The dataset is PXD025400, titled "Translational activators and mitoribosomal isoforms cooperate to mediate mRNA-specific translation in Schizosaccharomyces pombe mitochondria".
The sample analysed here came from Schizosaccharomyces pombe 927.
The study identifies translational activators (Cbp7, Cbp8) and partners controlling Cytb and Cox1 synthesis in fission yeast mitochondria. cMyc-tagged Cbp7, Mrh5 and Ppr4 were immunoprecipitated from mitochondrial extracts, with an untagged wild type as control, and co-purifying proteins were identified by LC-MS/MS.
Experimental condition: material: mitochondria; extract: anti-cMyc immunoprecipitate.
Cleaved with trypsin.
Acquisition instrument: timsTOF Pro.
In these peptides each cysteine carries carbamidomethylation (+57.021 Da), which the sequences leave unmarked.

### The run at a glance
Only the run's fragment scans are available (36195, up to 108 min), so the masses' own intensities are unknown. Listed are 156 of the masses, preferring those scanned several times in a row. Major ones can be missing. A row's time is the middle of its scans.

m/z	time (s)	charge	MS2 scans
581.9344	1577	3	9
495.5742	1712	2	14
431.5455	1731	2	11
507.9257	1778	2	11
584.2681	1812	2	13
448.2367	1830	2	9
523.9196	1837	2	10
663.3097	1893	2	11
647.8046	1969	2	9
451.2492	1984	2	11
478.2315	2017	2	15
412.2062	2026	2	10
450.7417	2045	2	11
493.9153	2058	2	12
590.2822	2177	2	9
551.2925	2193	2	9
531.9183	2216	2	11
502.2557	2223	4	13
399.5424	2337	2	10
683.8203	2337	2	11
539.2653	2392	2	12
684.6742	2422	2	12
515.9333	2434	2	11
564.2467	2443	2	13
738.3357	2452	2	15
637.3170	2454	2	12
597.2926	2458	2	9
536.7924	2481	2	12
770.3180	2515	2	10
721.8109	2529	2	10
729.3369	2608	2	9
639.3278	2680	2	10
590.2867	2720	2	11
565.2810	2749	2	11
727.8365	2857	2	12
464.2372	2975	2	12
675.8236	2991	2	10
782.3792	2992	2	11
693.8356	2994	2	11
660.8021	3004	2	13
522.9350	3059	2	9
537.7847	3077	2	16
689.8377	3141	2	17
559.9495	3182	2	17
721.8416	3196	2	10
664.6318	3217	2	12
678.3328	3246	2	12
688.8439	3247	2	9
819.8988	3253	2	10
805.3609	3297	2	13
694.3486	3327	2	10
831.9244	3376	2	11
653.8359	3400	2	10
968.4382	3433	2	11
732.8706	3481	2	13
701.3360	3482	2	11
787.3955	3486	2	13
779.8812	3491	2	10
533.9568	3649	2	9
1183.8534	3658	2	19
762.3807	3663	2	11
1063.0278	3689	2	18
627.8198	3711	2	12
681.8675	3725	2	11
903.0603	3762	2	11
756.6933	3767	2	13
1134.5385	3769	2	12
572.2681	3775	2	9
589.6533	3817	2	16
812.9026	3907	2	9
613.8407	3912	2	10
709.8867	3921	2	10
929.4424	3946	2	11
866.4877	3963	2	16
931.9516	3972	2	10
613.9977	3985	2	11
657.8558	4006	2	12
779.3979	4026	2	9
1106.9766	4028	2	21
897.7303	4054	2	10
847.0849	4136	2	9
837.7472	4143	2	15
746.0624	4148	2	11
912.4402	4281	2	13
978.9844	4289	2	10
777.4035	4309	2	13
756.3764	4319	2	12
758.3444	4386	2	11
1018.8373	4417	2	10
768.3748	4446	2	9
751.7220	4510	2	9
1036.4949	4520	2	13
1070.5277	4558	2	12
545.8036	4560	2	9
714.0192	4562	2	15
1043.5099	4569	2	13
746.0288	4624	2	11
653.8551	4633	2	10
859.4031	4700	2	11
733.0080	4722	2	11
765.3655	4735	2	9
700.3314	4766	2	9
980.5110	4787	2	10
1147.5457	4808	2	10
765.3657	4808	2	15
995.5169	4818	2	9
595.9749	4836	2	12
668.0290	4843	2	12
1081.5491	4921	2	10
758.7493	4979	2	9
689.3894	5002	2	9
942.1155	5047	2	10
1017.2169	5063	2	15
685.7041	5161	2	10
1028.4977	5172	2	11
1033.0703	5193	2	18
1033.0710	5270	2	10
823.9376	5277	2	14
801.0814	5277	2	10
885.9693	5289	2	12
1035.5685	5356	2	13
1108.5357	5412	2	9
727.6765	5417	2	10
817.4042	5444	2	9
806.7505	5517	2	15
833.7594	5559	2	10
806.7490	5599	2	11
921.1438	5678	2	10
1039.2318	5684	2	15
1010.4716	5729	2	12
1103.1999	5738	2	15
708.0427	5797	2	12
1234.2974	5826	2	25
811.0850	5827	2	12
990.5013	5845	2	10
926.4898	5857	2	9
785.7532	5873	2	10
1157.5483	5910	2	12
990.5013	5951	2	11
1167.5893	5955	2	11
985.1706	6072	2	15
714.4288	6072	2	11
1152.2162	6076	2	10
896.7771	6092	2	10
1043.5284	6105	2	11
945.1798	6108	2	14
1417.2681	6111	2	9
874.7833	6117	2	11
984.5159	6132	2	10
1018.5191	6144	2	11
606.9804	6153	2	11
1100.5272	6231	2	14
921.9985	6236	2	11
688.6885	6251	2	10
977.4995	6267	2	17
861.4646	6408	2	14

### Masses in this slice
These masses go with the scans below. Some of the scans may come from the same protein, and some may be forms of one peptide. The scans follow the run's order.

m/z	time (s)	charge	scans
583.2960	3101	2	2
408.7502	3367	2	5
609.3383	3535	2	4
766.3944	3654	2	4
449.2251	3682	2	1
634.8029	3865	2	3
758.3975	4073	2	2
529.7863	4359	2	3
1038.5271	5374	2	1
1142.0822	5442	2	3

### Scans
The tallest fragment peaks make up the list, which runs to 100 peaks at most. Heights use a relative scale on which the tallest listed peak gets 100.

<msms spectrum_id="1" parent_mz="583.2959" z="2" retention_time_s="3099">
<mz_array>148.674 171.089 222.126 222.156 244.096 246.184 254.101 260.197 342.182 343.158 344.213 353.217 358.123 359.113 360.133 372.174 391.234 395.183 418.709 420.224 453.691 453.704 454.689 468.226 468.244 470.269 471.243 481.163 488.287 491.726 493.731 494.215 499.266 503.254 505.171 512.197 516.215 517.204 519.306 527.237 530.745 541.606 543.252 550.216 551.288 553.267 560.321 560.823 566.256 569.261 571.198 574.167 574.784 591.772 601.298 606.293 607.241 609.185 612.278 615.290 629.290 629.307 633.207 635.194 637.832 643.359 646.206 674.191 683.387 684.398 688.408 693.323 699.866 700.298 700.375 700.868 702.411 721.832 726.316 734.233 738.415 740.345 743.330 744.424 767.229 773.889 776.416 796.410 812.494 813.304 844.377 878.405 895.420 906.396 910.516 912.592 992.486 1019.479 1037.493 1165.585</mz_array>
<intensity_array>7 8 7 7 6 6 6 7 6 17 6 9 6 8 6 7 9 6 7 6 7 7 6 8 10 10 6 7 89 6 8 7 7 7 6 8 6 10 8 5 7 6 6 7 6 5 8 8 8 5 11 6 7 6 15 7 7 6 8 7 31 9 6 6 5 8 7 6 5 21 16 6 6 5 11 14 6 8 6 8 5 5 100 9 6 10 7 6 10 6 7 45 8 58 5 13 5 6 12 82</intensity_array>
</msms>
Peak labels: y2 at 260.197 | b5 at 629.290 | b6 at 743.330 | b6++ at 372.174 | b7 at 906.396 | b7++ at 453.704 | b8 at 1019.479 | b6-NH3 at 726.316 | a5 at 601.298 | a7 at 878.405 | precursor-NH3++ at 574.784 | precursor at 1165.585 | int. DRIN at 499.266
Matches:
* (ac)-SDDRINYLK (probable, 90%)
Protein: Adenine phosphoribosyltransferase (apt1, O42842)

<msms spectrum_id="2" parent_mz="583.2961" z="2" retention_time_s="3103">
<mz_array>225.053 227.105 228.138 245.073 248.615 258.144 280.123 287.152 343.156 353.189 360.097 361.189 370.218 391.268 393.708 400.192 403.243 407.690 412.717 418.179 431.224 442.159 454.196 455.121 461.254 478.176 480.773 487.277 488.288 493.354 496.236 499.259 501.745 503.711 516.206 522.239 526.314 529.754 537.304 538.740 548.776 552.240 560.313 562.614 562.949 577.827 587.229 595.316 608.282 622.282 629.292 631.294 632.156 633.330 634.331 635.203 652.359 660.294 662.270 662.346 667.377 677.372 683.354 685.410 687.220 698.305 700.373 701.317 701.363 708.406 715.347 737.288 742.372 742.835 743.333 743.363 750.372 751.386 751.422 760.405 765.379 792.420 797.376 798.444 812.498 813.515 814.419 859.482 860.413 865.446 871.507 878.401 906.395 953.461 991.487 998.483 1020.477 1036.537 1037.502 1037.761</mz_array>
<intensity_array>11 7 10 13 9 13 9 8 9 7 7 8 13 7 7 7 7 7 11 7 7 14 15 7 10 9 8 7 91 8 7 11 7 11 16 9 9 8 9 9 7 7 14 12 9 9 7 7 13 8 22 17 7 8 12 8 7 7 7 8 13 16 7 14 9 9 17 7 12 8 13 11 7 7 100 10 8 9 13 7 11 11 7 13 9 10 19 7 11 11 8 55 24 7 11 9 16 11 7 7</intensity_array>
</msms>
Same precursor as scan 1 and at about the same time. The peaks in common include that scan's b5, b6 and b7.
Peak labels: y4 at 537.304 | y7++ at 461.254 | y8 at 1036.537 | b2 at 245.073 | b3 at 360.097 | b4 at 516.206 | b5 at 629.292 | b6 at 743.333 | b7 at 906.395 | a7 at 878.401
Matches:
* (ac)-SDDRINYLK (confident, 99%)
Protein: Adenine phosphoribosyltransferase (apt1, O42842)

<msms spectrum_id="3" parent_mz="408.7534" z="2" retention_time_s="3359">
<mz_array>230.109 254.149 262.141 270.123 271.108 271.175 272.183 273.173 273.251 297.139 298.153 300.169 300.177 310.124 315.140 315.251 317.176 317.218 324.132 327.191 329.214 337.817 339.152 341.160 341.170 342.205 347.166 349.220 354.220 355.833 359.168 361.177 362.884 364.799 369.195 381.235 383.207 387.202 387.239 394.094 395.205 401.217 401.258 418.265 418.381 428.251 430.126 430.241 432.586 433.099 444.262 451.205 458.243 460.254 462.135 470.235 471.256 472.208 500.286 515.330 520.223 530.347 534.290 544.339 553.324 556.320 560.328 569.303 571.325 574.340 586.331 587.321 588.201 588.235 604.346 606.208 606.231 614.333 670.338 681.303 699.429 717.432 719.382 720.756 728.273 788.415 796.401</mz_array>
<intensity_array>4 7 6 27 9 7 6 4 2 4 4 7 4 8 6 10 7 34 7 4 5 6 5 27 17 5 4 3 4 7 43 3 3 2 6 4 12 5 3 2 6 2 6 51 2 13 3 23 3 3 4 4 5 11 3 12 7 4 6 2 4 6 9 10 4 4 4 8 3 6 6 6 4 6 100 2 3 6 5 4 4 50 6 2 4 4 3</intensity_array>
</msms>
Peak labels: y3 at 317.218 | y4 at 418.265 | y5 at 604.346 | y6 at 717.432 | b4 at 500.286 | b5 at 571.325 | y5-H2O at 586.331 | y5-NH3 at 587.321 | int. LWT-H2O at 383.207 | int. LWT at 401.217 | int. WTAV at 458.243
Matches:
* VLWTAVK (confident, 99%)
Protein: GDP-Man:Man(3)GlcNAc(2)-PP-Dol alpha-1,2-mannosyltransferase (alg11, O74878)

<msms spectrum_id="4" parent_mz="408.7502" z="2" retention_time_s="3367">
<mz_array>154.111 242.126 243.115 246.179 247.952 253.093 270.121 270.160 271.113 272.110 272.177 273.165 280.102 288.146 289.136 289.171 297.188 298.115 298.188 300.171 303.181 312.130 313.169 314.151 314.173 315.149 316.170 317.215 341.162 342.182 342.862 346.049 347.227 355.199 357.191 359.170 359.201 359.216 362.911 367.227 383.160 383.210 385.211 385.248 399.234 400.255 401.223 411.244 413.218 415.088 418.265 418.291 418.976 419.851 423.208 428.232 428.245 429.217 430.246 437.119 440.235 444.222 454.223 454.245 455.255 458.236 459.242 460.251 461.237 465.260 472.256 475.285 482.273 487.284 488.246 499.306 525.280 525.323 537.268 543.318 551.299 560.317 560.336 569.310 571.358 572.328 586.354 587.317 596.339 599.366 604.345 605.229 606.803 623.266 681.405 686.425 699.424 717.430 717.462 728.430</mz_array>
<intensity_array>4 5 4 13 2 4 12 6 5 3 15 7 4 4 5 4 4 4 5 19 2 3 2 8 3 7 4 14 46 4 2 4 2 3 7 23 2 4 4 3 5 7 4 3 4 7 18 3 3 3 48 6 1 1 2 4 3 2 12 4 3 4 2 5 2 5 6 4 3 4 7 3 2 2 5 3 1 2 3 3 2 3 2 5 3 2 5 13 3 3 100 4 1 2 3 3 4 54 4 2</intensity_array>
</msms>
The same precursor as scan 3 and at about the same time. Recurring here: that scan's y3, y4, y5 and y6.
Peak labels: y2 at 246.179 | y3 at 317.215 | y4 at 418.265 | y5 at 604.345 | y6 at 717.430 | y6++ at 359.216 | b3 at 399.234 | y4-H2O at 400.255 | y5-NH3 at 587.317 | y6-H2O at 699.424 | b4-H2O at 482.273 | int. WTA at 359.170 | int. WTAV at 458.236
Matches:
* VLWTAVK (confident, 99%)
Protein: GDP-Man:Man(3)GlcNAc(2)-PP-Dol alpha-1,2-mannosyltransferase (alg11, O74878)

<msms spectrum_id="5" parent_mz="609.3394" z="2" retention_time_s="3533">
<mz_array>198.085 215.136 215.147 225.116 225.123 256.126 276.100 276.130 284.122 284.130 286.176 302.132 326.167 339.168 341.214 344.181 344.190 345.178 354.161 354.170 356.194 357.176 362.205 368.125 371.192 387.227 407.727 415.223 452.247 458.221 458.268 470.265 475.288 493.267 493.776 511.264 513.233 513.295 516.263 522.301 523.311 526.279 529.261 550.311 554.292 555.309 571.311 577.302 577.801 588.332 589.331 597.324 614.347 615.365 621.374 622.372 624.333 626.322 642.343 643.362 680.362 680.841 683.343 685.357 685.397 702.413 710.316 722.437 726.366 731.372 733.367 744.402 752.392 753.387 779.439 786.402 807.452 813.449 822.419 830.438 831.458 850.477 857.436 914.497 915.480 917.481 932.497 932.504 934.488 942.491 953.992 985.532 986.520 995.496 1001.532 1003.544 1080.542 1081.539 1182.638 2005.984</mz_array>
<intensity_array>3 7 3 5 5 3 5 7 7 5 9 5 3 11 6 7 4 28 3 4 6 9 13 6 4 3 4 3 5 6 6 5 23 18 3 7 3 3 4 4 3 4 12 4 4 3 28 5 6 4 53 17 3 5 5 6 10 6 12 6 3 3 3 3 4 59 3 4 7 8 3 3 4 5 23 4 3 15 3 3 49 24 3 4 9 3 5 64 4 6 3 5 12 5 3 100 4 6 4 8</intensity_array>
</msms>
Peak labels: y3 at 362.205 | y4 at 475.288 | y5 at 589.331 | y6 at 702.413 | y7 at 831.458 | y8 at 932.504 | y9 at 1003.544 | b2 at 215.136 | b3 at 286.176 | b4 at 387.227 | b5 at 516.263 | y3-H2O at 344.190 | y3-NH3 at 345.178 | y7-H2O at 813.449 | y8-H2O at 914.497 | y8-NH3 at 915.480 | y9-H2O at 985.532 | y9-NH3 at 986.520 | y9-H2O++ at 493.267 | b7-NH3 at 726.366 | int. ELN-H2O at 339.168 | int. TEL at 344.181 | int. NLQ at 356.194 | int. ELN at 357.176 | int. ELNL at 470.265
Matches:
* TLATELNLQSK (confident, 99%)
Protein: GDP-Man:Man(3)GlcNAc(2)-PP-Dol alpha-1,2-mannosyltransferase (alg11, O74878)

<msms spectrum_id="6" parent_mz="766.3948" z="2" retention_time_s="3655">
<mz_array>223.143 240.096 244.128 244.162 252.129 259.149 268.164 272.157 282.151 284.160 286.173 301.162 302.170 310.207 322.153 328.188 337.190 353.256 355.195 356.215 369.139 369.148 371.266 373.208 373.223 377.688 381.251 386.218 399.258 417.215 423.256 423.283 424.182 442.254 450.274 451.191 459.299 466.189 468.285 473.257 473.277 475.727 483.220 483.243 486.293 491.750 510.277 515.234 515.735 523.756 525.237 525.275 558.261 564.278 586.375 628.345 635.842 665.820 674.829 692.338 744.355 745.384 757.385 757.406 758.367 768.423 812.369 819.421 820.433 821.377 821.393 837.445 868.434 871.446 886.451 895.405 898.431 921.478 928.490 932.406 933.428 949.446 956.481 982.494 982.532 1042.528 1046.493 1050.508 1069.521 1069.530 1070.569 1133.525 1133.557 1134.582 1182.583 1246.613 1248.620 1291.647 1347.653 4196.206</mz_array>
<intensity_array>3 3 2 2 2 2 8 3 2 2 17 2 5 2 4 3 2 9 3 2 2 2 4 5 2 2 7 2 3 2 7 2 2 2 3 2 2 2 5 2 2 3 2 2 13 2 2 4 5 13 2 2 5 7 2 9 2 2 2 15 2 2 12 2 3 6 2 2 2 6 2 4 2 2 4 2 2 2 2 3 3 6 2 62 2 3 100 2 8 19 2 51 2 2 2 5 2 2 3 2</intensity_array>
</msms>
Peak labels: y2 at 322.153 | y3 at 451.191 | y4 at 564.278 | y5 at 692.338 | y6 at 821.377 | y7 at 949.446 | y8 at 1046.493 | y8++ at 523.756 | y9 at 1133.525 | y10 at 1246.613 | y11 at 1347.653 | b3 at 286.173 | b4 at 399.258 | b5 at 486.293 | y7-NH3 at 932.406 | y8-CH4SO at 982.494 | y8-CH4SO++ at 491.750 | y8-NH3++ at 515.234 | y9-CH4SO at 1069.521 | y9-H2O++ at 558.261 | y11-NH3++ at 665.820 | b3-H2O at 268.164 | b4-H2O at 381.251 | b5-H2O at 468.285 | a4 at 371.266 | precursor-H2O++ at 757.385 | int. TLS-H2O at 284.160 | int. TLS at 302.170 | int. PQEQ at 483.220
Matches:
* ALTLSPQEQLEM(ox)R (confident, 99%)
Protein: GDP-Man:Man(3)GlcNAc(2)-PP-Dol alpha-1,2-mannosyltransferase (alg11, O74878)

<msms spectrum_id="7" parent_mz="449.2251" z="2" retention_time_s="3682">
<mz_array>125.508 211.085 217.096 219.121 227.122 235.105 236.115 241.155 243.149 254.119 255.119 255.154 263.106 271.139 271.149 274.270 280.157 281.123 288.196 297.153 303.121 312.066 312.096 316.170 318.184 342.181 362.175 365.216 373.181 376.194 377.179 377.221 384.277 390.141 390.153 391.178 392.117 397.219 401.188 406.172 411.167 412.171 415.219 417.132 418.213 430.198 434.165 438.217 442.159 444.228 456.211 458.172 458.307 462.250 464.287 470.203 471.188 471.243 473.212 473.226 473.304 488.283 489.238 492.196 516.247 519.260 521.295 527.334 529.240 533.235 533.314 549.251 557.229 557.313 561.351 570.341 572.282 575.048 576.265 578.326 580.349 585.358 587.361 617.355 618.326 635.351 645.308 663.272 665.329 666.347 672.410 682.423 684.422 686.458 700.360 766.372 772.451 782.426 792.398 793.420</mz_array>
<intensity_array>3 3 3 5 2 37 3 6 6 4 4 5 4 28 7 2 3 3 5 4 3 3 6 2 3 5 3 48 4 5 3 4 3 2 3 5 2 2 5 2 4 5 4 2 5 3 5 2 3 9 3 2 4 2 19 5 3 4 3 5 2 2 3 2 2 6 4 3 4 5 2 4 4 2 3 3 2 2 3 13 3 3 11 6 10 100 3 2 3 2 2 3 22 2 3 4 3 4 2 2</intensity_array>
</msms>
Peak labels: y3 at 365.216 | y4 at 464.287 | y5 at 578.326 | y6 at 635.351 | y6++ at 318.184 | y7 at 782.426 | b2 at 263.106 | b4 at 434.165 | b5 at 533.235 | y6-NH3 at 618.326 | b4-NH3 at 417.132 | b6-NH3 at 663.272 | a2 at 235.105 | a4 at 406.172 | int. GNV at 271.139
Matches:
* DFGNVFAK (confident, 99%)
Protein: GDP-Man:Man(3)GlcNAc(2)-PP-Dol alpha-1,2-mannosyltransferase (alg11, O74878)

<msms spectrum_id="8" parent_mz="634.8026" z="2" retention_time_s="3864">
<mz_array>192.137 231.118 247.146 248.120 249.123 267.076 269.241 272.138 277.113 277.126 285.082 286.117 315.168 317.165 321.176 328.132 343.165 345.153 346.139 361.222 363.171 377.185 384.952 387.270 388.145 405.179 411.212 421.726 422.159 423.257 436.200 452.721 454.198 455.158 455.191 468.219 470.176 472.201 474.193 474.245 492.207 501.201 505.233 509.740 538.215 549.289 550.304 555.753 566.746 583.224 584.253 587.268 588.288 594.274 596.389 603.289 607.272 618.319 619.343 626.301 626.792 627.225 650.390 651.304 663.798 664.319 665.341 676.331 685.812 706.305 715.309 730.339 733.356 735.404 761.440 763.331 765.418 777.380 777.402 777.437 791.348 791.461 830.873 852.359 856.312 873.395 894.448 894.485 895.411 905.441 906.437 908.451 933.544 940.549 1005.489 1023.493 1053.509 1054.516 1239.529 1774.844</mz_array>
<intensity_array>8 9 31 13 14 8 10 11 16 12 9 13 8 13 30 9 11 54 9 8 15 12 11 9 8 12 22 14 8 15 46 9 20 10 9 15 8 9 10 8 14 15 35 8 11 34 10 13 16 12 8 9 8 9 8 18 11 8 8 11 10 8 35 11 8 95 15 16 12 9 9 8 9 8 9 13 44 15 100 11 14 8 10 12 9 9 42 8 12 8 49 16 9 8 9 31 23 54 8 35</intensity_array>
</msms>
Peak labels: y3 at 321.176 | y4 at 436.200 | y5 at 549.289 | y6 at 664.319 | y7 at 777.402 | y8 at 906.437 | y9 at 1053.509 | b3 at 363.171 | b4 at 492.207 | b3-H2O at 345.153 | b3-NH3 at 346.139 | b4-H2O at 474.193 | precursor-NH3++ at 626.301
Matches:
* NTFEIDLDSSK (confident, 99%)
Protein: GDP-Man:Man(3)GlcNAc(2)-PP-Dol alpha-1,2-mannosyltransferase (alg11, O74878)

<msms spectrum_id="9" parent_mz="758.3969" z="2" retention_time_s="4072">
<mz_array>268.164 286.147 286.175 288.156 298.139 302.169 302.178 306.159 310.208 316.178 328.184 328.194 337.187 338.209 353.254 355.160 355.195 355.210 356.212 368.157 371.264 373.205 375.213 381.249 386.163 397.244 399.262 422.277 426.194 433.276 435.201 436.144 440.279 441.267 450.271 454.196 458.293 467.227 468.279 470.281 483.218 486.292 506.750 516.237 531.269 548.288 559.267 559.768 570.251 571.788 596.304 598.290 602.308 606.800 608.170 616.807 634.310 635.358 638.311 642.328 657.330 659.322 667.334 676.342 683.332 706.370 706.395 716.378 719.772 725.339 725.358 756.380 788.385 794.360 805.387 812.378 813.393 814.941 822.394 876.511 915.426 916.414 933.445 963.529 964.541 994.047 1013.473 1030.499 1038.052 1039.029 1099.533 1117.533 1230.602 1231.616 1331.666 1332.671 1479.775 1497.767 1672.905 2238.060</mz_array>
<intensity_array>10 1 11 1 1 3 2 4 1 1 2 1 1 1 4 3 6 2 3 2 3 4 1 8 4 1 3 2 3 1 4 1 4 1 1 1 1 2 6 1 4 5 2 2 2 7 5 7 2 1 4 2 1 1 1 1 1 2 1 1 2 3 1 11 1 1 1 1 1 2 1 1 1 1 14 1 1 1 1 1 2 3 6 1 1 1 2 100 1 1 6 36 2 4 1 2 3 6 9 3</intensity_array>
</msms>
Compared with scan 6, the neutral mass is about 16.00 Da lighter. The peaks in common include that scan's b3, b4 and b5. Moved by the same mass: scan 6's y2 to 306.159, y3 to 435.201, y4 to 548.288, y5 to 676.342, y6 to 805.387.
Peak labels: y2 at 306.159 | y3 at 435.201 | y4 at 548.288 | y5 at 676.342 | y6 at 805.387 | y7 at 933.445 | y7++ at 467.227 | y8 at 1030.499 | y9 at 1117.533 | y9++ at 559.267 | y10 at 1230.602 | y11 at 1331.666 | b3 at 286.175 | b4 at 399.262 | b5 at 486.292 | y5-NH3 at 659.322 | y7-H2O at 915.426 | y7-NH3 at 916.414 | y8-NH3 at 1013.473 | y8-H2O++ at 506.750 | y9-H2O at 1099.533 | y10-H2O++ at 606.800 | y11-H2O++ at 657.330 | b3-H2O at 268.164 | b4-H2O at 381.249 | b5-H2O at 468.279 | a4 at 371.264 | a5 at 458.293 | int. TLS at 302.169 | int. PQE at 355.160 | int. PQEQ at 483.218 | int. PQEQL at 596.304 | y9++ isotope at 559.768
Matches:
* ALTLSPQEQLEMR (confident, 99%)
Protein: GDP-Man:Man(3)GlcNAc(2)-PP-Dol alpha-1,2-mannosyltransferase (alg11, O74878)

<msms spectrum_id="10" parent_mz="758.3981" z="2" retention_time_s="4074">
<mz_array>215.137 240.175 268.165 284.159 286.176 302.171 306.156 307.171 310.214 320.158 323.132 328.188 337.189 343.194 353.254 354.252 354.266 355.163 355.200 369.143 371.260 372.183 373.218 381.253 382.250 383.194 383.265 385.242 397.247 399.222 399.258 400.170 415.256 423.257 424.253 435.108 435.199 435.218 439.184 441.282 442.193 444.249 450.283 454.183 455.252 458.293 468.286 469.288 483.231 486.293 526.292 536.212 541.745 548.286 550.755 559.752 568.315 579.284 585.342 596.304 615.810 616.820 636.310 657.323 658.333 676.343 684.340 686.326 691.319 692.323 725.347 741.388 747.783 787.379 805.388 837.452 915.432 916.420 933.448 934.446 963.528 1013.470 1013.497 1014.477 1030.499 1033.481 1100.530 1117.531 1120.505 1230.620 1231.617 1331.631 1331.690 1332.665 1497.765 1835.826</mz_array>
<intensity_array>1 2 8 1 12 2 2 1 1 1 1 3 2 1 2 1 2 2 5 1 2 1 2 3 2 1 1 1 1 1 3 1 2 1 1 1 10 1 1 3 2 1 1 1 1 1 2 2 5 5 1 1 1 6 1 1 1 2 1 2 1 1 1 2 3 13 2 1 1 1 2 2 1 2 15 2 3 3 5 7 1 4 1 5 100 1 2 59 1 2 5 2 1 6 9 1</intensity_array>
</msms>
Same precursor as scan 9 and at about the same time. Shared peaks include that scan's y3, y4, y5, y6, y7, y8, y9 and y10.
Peak labels: y2 at 306.156 | y3 at 435.199 | y4 at 548.286 | y5 at 676.343 | y6 at 805.388 | y7 at 933.448 | y8 at 1030.499 | y9 at 1117.531 | y10 at 1230.620 | y10++ at 615.810 | b3 at 286.176 | b4 at 399.258 | b5 at 486.293 | y5-H2O at 658.333 | y6-H2O at 787.379 | y7-H2O at 915.432 | y7-NH3 at 916.420 | y8-NH3 at 1013.470 | y9-NH3++ at 550.755 | y11-H2O++ at 657.323 | b3-H2O at 268.165 | b4-H2O at 381.253 | b5-H2O at 468.286 | int. LT at 215.137 | int. TLS-H2O at 284.159 | int. TLS at 302.171 | int. PQE at 355.163 | int. TLSP at 399.222 | int. LTLS at 415.256 | int. SPQE at 442.193 | int. PQEQL at 596.304 | int. PQEQLE at 725.347 | y8-NH3 isotope at 1014.477
Matches:
* ALTLSPQEQLEMR (confident, 99%)
Protein: GDP-Man:Man(3)GlcNAc(2)-PP-Dol alpha-1,2-mannosyltransferase (alg11, O74878)

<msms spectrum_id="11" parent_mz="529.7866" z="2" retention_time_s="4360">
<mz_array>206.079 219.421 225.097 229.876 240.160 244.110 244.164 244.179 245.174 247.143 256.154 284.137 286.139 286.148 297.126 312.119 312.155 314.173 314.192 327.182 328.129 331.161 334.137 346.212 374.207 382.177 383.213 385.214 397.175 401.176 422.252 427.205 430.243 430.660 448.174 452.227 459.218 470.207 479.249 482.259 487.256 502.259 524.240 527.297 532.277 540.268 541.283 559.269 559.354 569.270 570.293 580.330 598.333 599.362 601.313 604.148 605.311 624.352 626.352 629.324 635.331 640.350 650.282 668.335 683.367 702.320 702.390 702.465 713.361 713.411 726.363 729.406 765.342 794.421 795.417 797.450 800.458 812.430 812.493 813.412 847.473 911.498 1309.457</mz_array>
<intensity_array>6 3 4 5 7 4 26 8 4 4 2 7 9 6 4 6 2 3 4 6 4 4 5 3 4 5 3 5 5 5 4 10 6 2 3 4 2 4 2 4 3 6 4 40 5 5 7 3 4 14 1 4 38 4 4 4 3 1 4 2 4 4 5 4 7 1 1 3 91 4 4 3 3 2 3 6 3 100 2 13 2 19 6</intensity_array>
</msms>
Peak labels: y2 at 244.164 | y3 at 430.243 | y4 at 527.297 | y5 at 598.333 | y6 at 713.361 | y7 at 812.430 | y8 at 911.498 | b2 at 247.143 | b3 at 346.212 | b5 at 532.277 | b6 at 629.324 | y7-H2O at 794.421 | int. PW at 284.137 | int. VDA at 286.139 | int. VVD at 314.173 | int. APWP at 452.227 | int. DAPW at 470.207
Matches:
* FVVDAPWPK (confident, 99%)
Protein: GDP-Man:Man(3)GlcNAc(2)-PP-Dol alpha-1,2-mannosyltransferase (alg11, O74878)

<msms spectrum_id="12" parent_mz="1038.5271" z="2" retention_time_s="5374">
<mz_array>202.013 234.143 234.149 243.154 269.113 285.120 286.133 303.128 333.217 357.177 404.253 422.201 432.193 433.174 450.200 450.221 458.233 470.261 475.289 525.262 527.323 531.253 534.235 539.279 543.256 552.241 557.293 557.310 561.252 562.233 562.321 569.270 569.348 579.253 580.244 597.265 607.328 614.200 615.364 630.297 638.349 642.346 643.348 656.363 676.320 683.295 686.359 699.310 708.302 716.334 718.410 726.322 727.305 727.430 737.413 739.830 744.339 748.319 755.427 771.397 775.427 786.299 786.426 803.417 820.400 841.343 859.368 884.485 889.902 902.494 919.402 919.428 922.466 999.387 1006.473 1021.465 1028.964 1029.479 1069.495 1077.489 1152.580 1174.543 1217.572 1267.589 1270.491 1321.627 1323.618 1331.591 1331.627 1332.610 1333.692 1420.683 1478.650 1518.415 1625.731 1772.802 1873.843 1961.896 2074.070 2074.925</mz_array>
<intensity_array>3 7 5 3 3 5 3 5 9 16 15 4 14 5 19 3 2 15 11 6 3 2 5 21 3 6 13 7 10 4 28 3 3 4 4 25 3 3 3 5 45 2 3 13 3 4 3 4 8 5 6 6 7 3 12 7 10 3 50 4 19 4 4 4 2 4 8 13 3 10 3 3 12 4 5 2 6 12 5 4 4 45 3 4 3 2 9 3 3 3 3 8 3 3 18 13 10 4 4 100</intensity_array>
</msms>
Peak labels: y7 at 820.400 | y9 at 1077.489 | y10 at 1174.543 | y12 at 1420.683 | b3 at 357.177 | b4 at 470.261 | b5 at 557.293 | b6 at 656.363 | b7 at 755.427 | b8 at 902.494 | b5-H2O at 539.279 | b6-H2O at 638.349 | b7-H2O at 737.413 | b8-H2O at 884.485 | a7 at 727.430
Matches:
* DIQLSVVFPPCNTSELEK (probable, 90%)
Protein: GDP-Man:Man(3)GlcNAc(2)-PP-Dol alpha-1,2-mannosyltransferase (alg11, O74878)
Another precursor seems to contribute: NSTFFFDFM(ox)M(ox)GGVSAAVSK [z=2] - y2 at 234.143 | b3 at 303.128 | y4 at 404.253 | b4 at 450.200 | y5 at 475.289 | y6 at 562.321 | b5 at 597.265 | y8 at 718.410 | b6 at 744.339 | y9 at 775.427 | b7 at 859.368 | y10 at 922.466 | y13 at 1331.591 | y15 at 1625.731 | y16 at 1772.802 | y17 at 1873.843

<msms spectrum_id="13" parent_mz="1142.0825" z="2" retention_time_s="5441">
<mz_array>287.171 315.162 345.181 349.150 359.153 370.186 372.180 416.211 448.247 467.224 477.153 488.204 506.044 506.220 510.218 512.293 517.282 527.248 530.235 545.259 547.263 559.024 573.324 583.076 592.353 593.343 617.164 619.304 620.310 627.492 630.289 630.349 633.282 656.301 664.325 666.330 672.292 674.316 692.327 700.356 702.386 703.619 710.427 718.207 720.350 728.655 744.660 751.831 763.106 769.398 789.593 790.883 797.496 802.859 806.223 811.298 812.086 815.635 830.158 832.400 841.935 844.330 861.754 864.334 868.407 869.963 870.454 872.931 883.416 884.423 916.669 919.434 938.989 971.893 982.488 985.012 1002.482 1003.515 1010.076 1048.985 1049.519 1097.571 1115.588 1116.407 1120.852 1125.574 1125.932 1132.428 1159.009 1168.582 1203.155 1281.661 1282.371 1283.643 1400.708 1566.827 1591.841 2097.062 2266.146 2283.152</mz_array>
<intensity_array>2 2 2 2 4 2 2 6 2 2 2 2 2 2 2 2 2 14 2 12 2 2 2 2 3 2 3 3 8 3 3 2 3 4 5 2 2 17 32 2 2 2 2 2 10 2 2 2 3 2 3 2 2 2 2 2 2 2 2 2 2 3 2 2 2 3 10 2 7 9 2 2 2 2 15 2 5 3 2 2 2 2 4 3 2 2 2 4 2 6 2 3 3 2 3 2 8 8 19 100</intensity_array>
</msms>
Peak labels: y6 at 619.304 | y7 at 720.350 | y8 at 883.416 | y9 at 982.488 | y11 at 1168.582 | y12 at 1281.661 | y15 at 1591.841 | y16++ at 869.963 | y18++ at 985.012 | y19 at 2097.062 | b3 at 315.162 | b4 at 416.211 | b5 at 545.259 | b6 at 692.327 | b9 at 1002.482 | b10 at 1115.588 | b5-H2O at 527.248 | b6-H2O at 674.316 | b10-H2O at 1097.571 | b12-H2O at 1283.643 | a3 at 287.171 | precursor at 2283.152
Matches:
* SVQTEFPNVISVVYTGDNVSK (confident, 99%)
Protein: GDP-Man:Man(3)GlcNAc(2)-PP-Dol alpha-1,2-mannosyltransferase (alg11, O74878)

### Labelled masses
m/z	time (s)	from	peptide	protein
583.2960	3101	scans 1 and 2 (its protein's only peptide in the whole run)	(ac)-SDDRINYLK	apt1 (rests on one peptide)
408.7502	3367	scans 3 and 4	VLWTAVK	alg11
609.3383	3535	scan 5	TLATELNLQSK	alg11
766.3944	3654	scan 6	ALTLSPQEQLEM(ox)R	alg11
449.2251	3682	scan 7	DFGNVFAK	alg11
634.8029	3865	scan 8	NTFEIDLDSSK	alg11
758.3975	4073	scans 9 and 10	ALTLSPQEQLEMR	alg11
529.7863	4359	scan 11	FVVDAPWPK	alg11
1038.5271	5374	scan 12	DIQLSVVFPPCNTSELEK	alg11
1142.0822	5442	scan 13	SVQTEFPNVISVVYTGDNVSK	alg11

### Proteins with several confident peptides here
- Scans 3, 4, 5, 6, 7, 8, 9, 10, 11, 12 and 13: 8 peptides of GDP-Man:Man(3)GlcNAc(2)-PP-Dol alpha-1,2-mannosyltransferase (alg11, O74878). These scans cover residues 73-100, 109-119, 251-268, 332-342, 345-353, 425-437 and 455-462 of its 471 residues.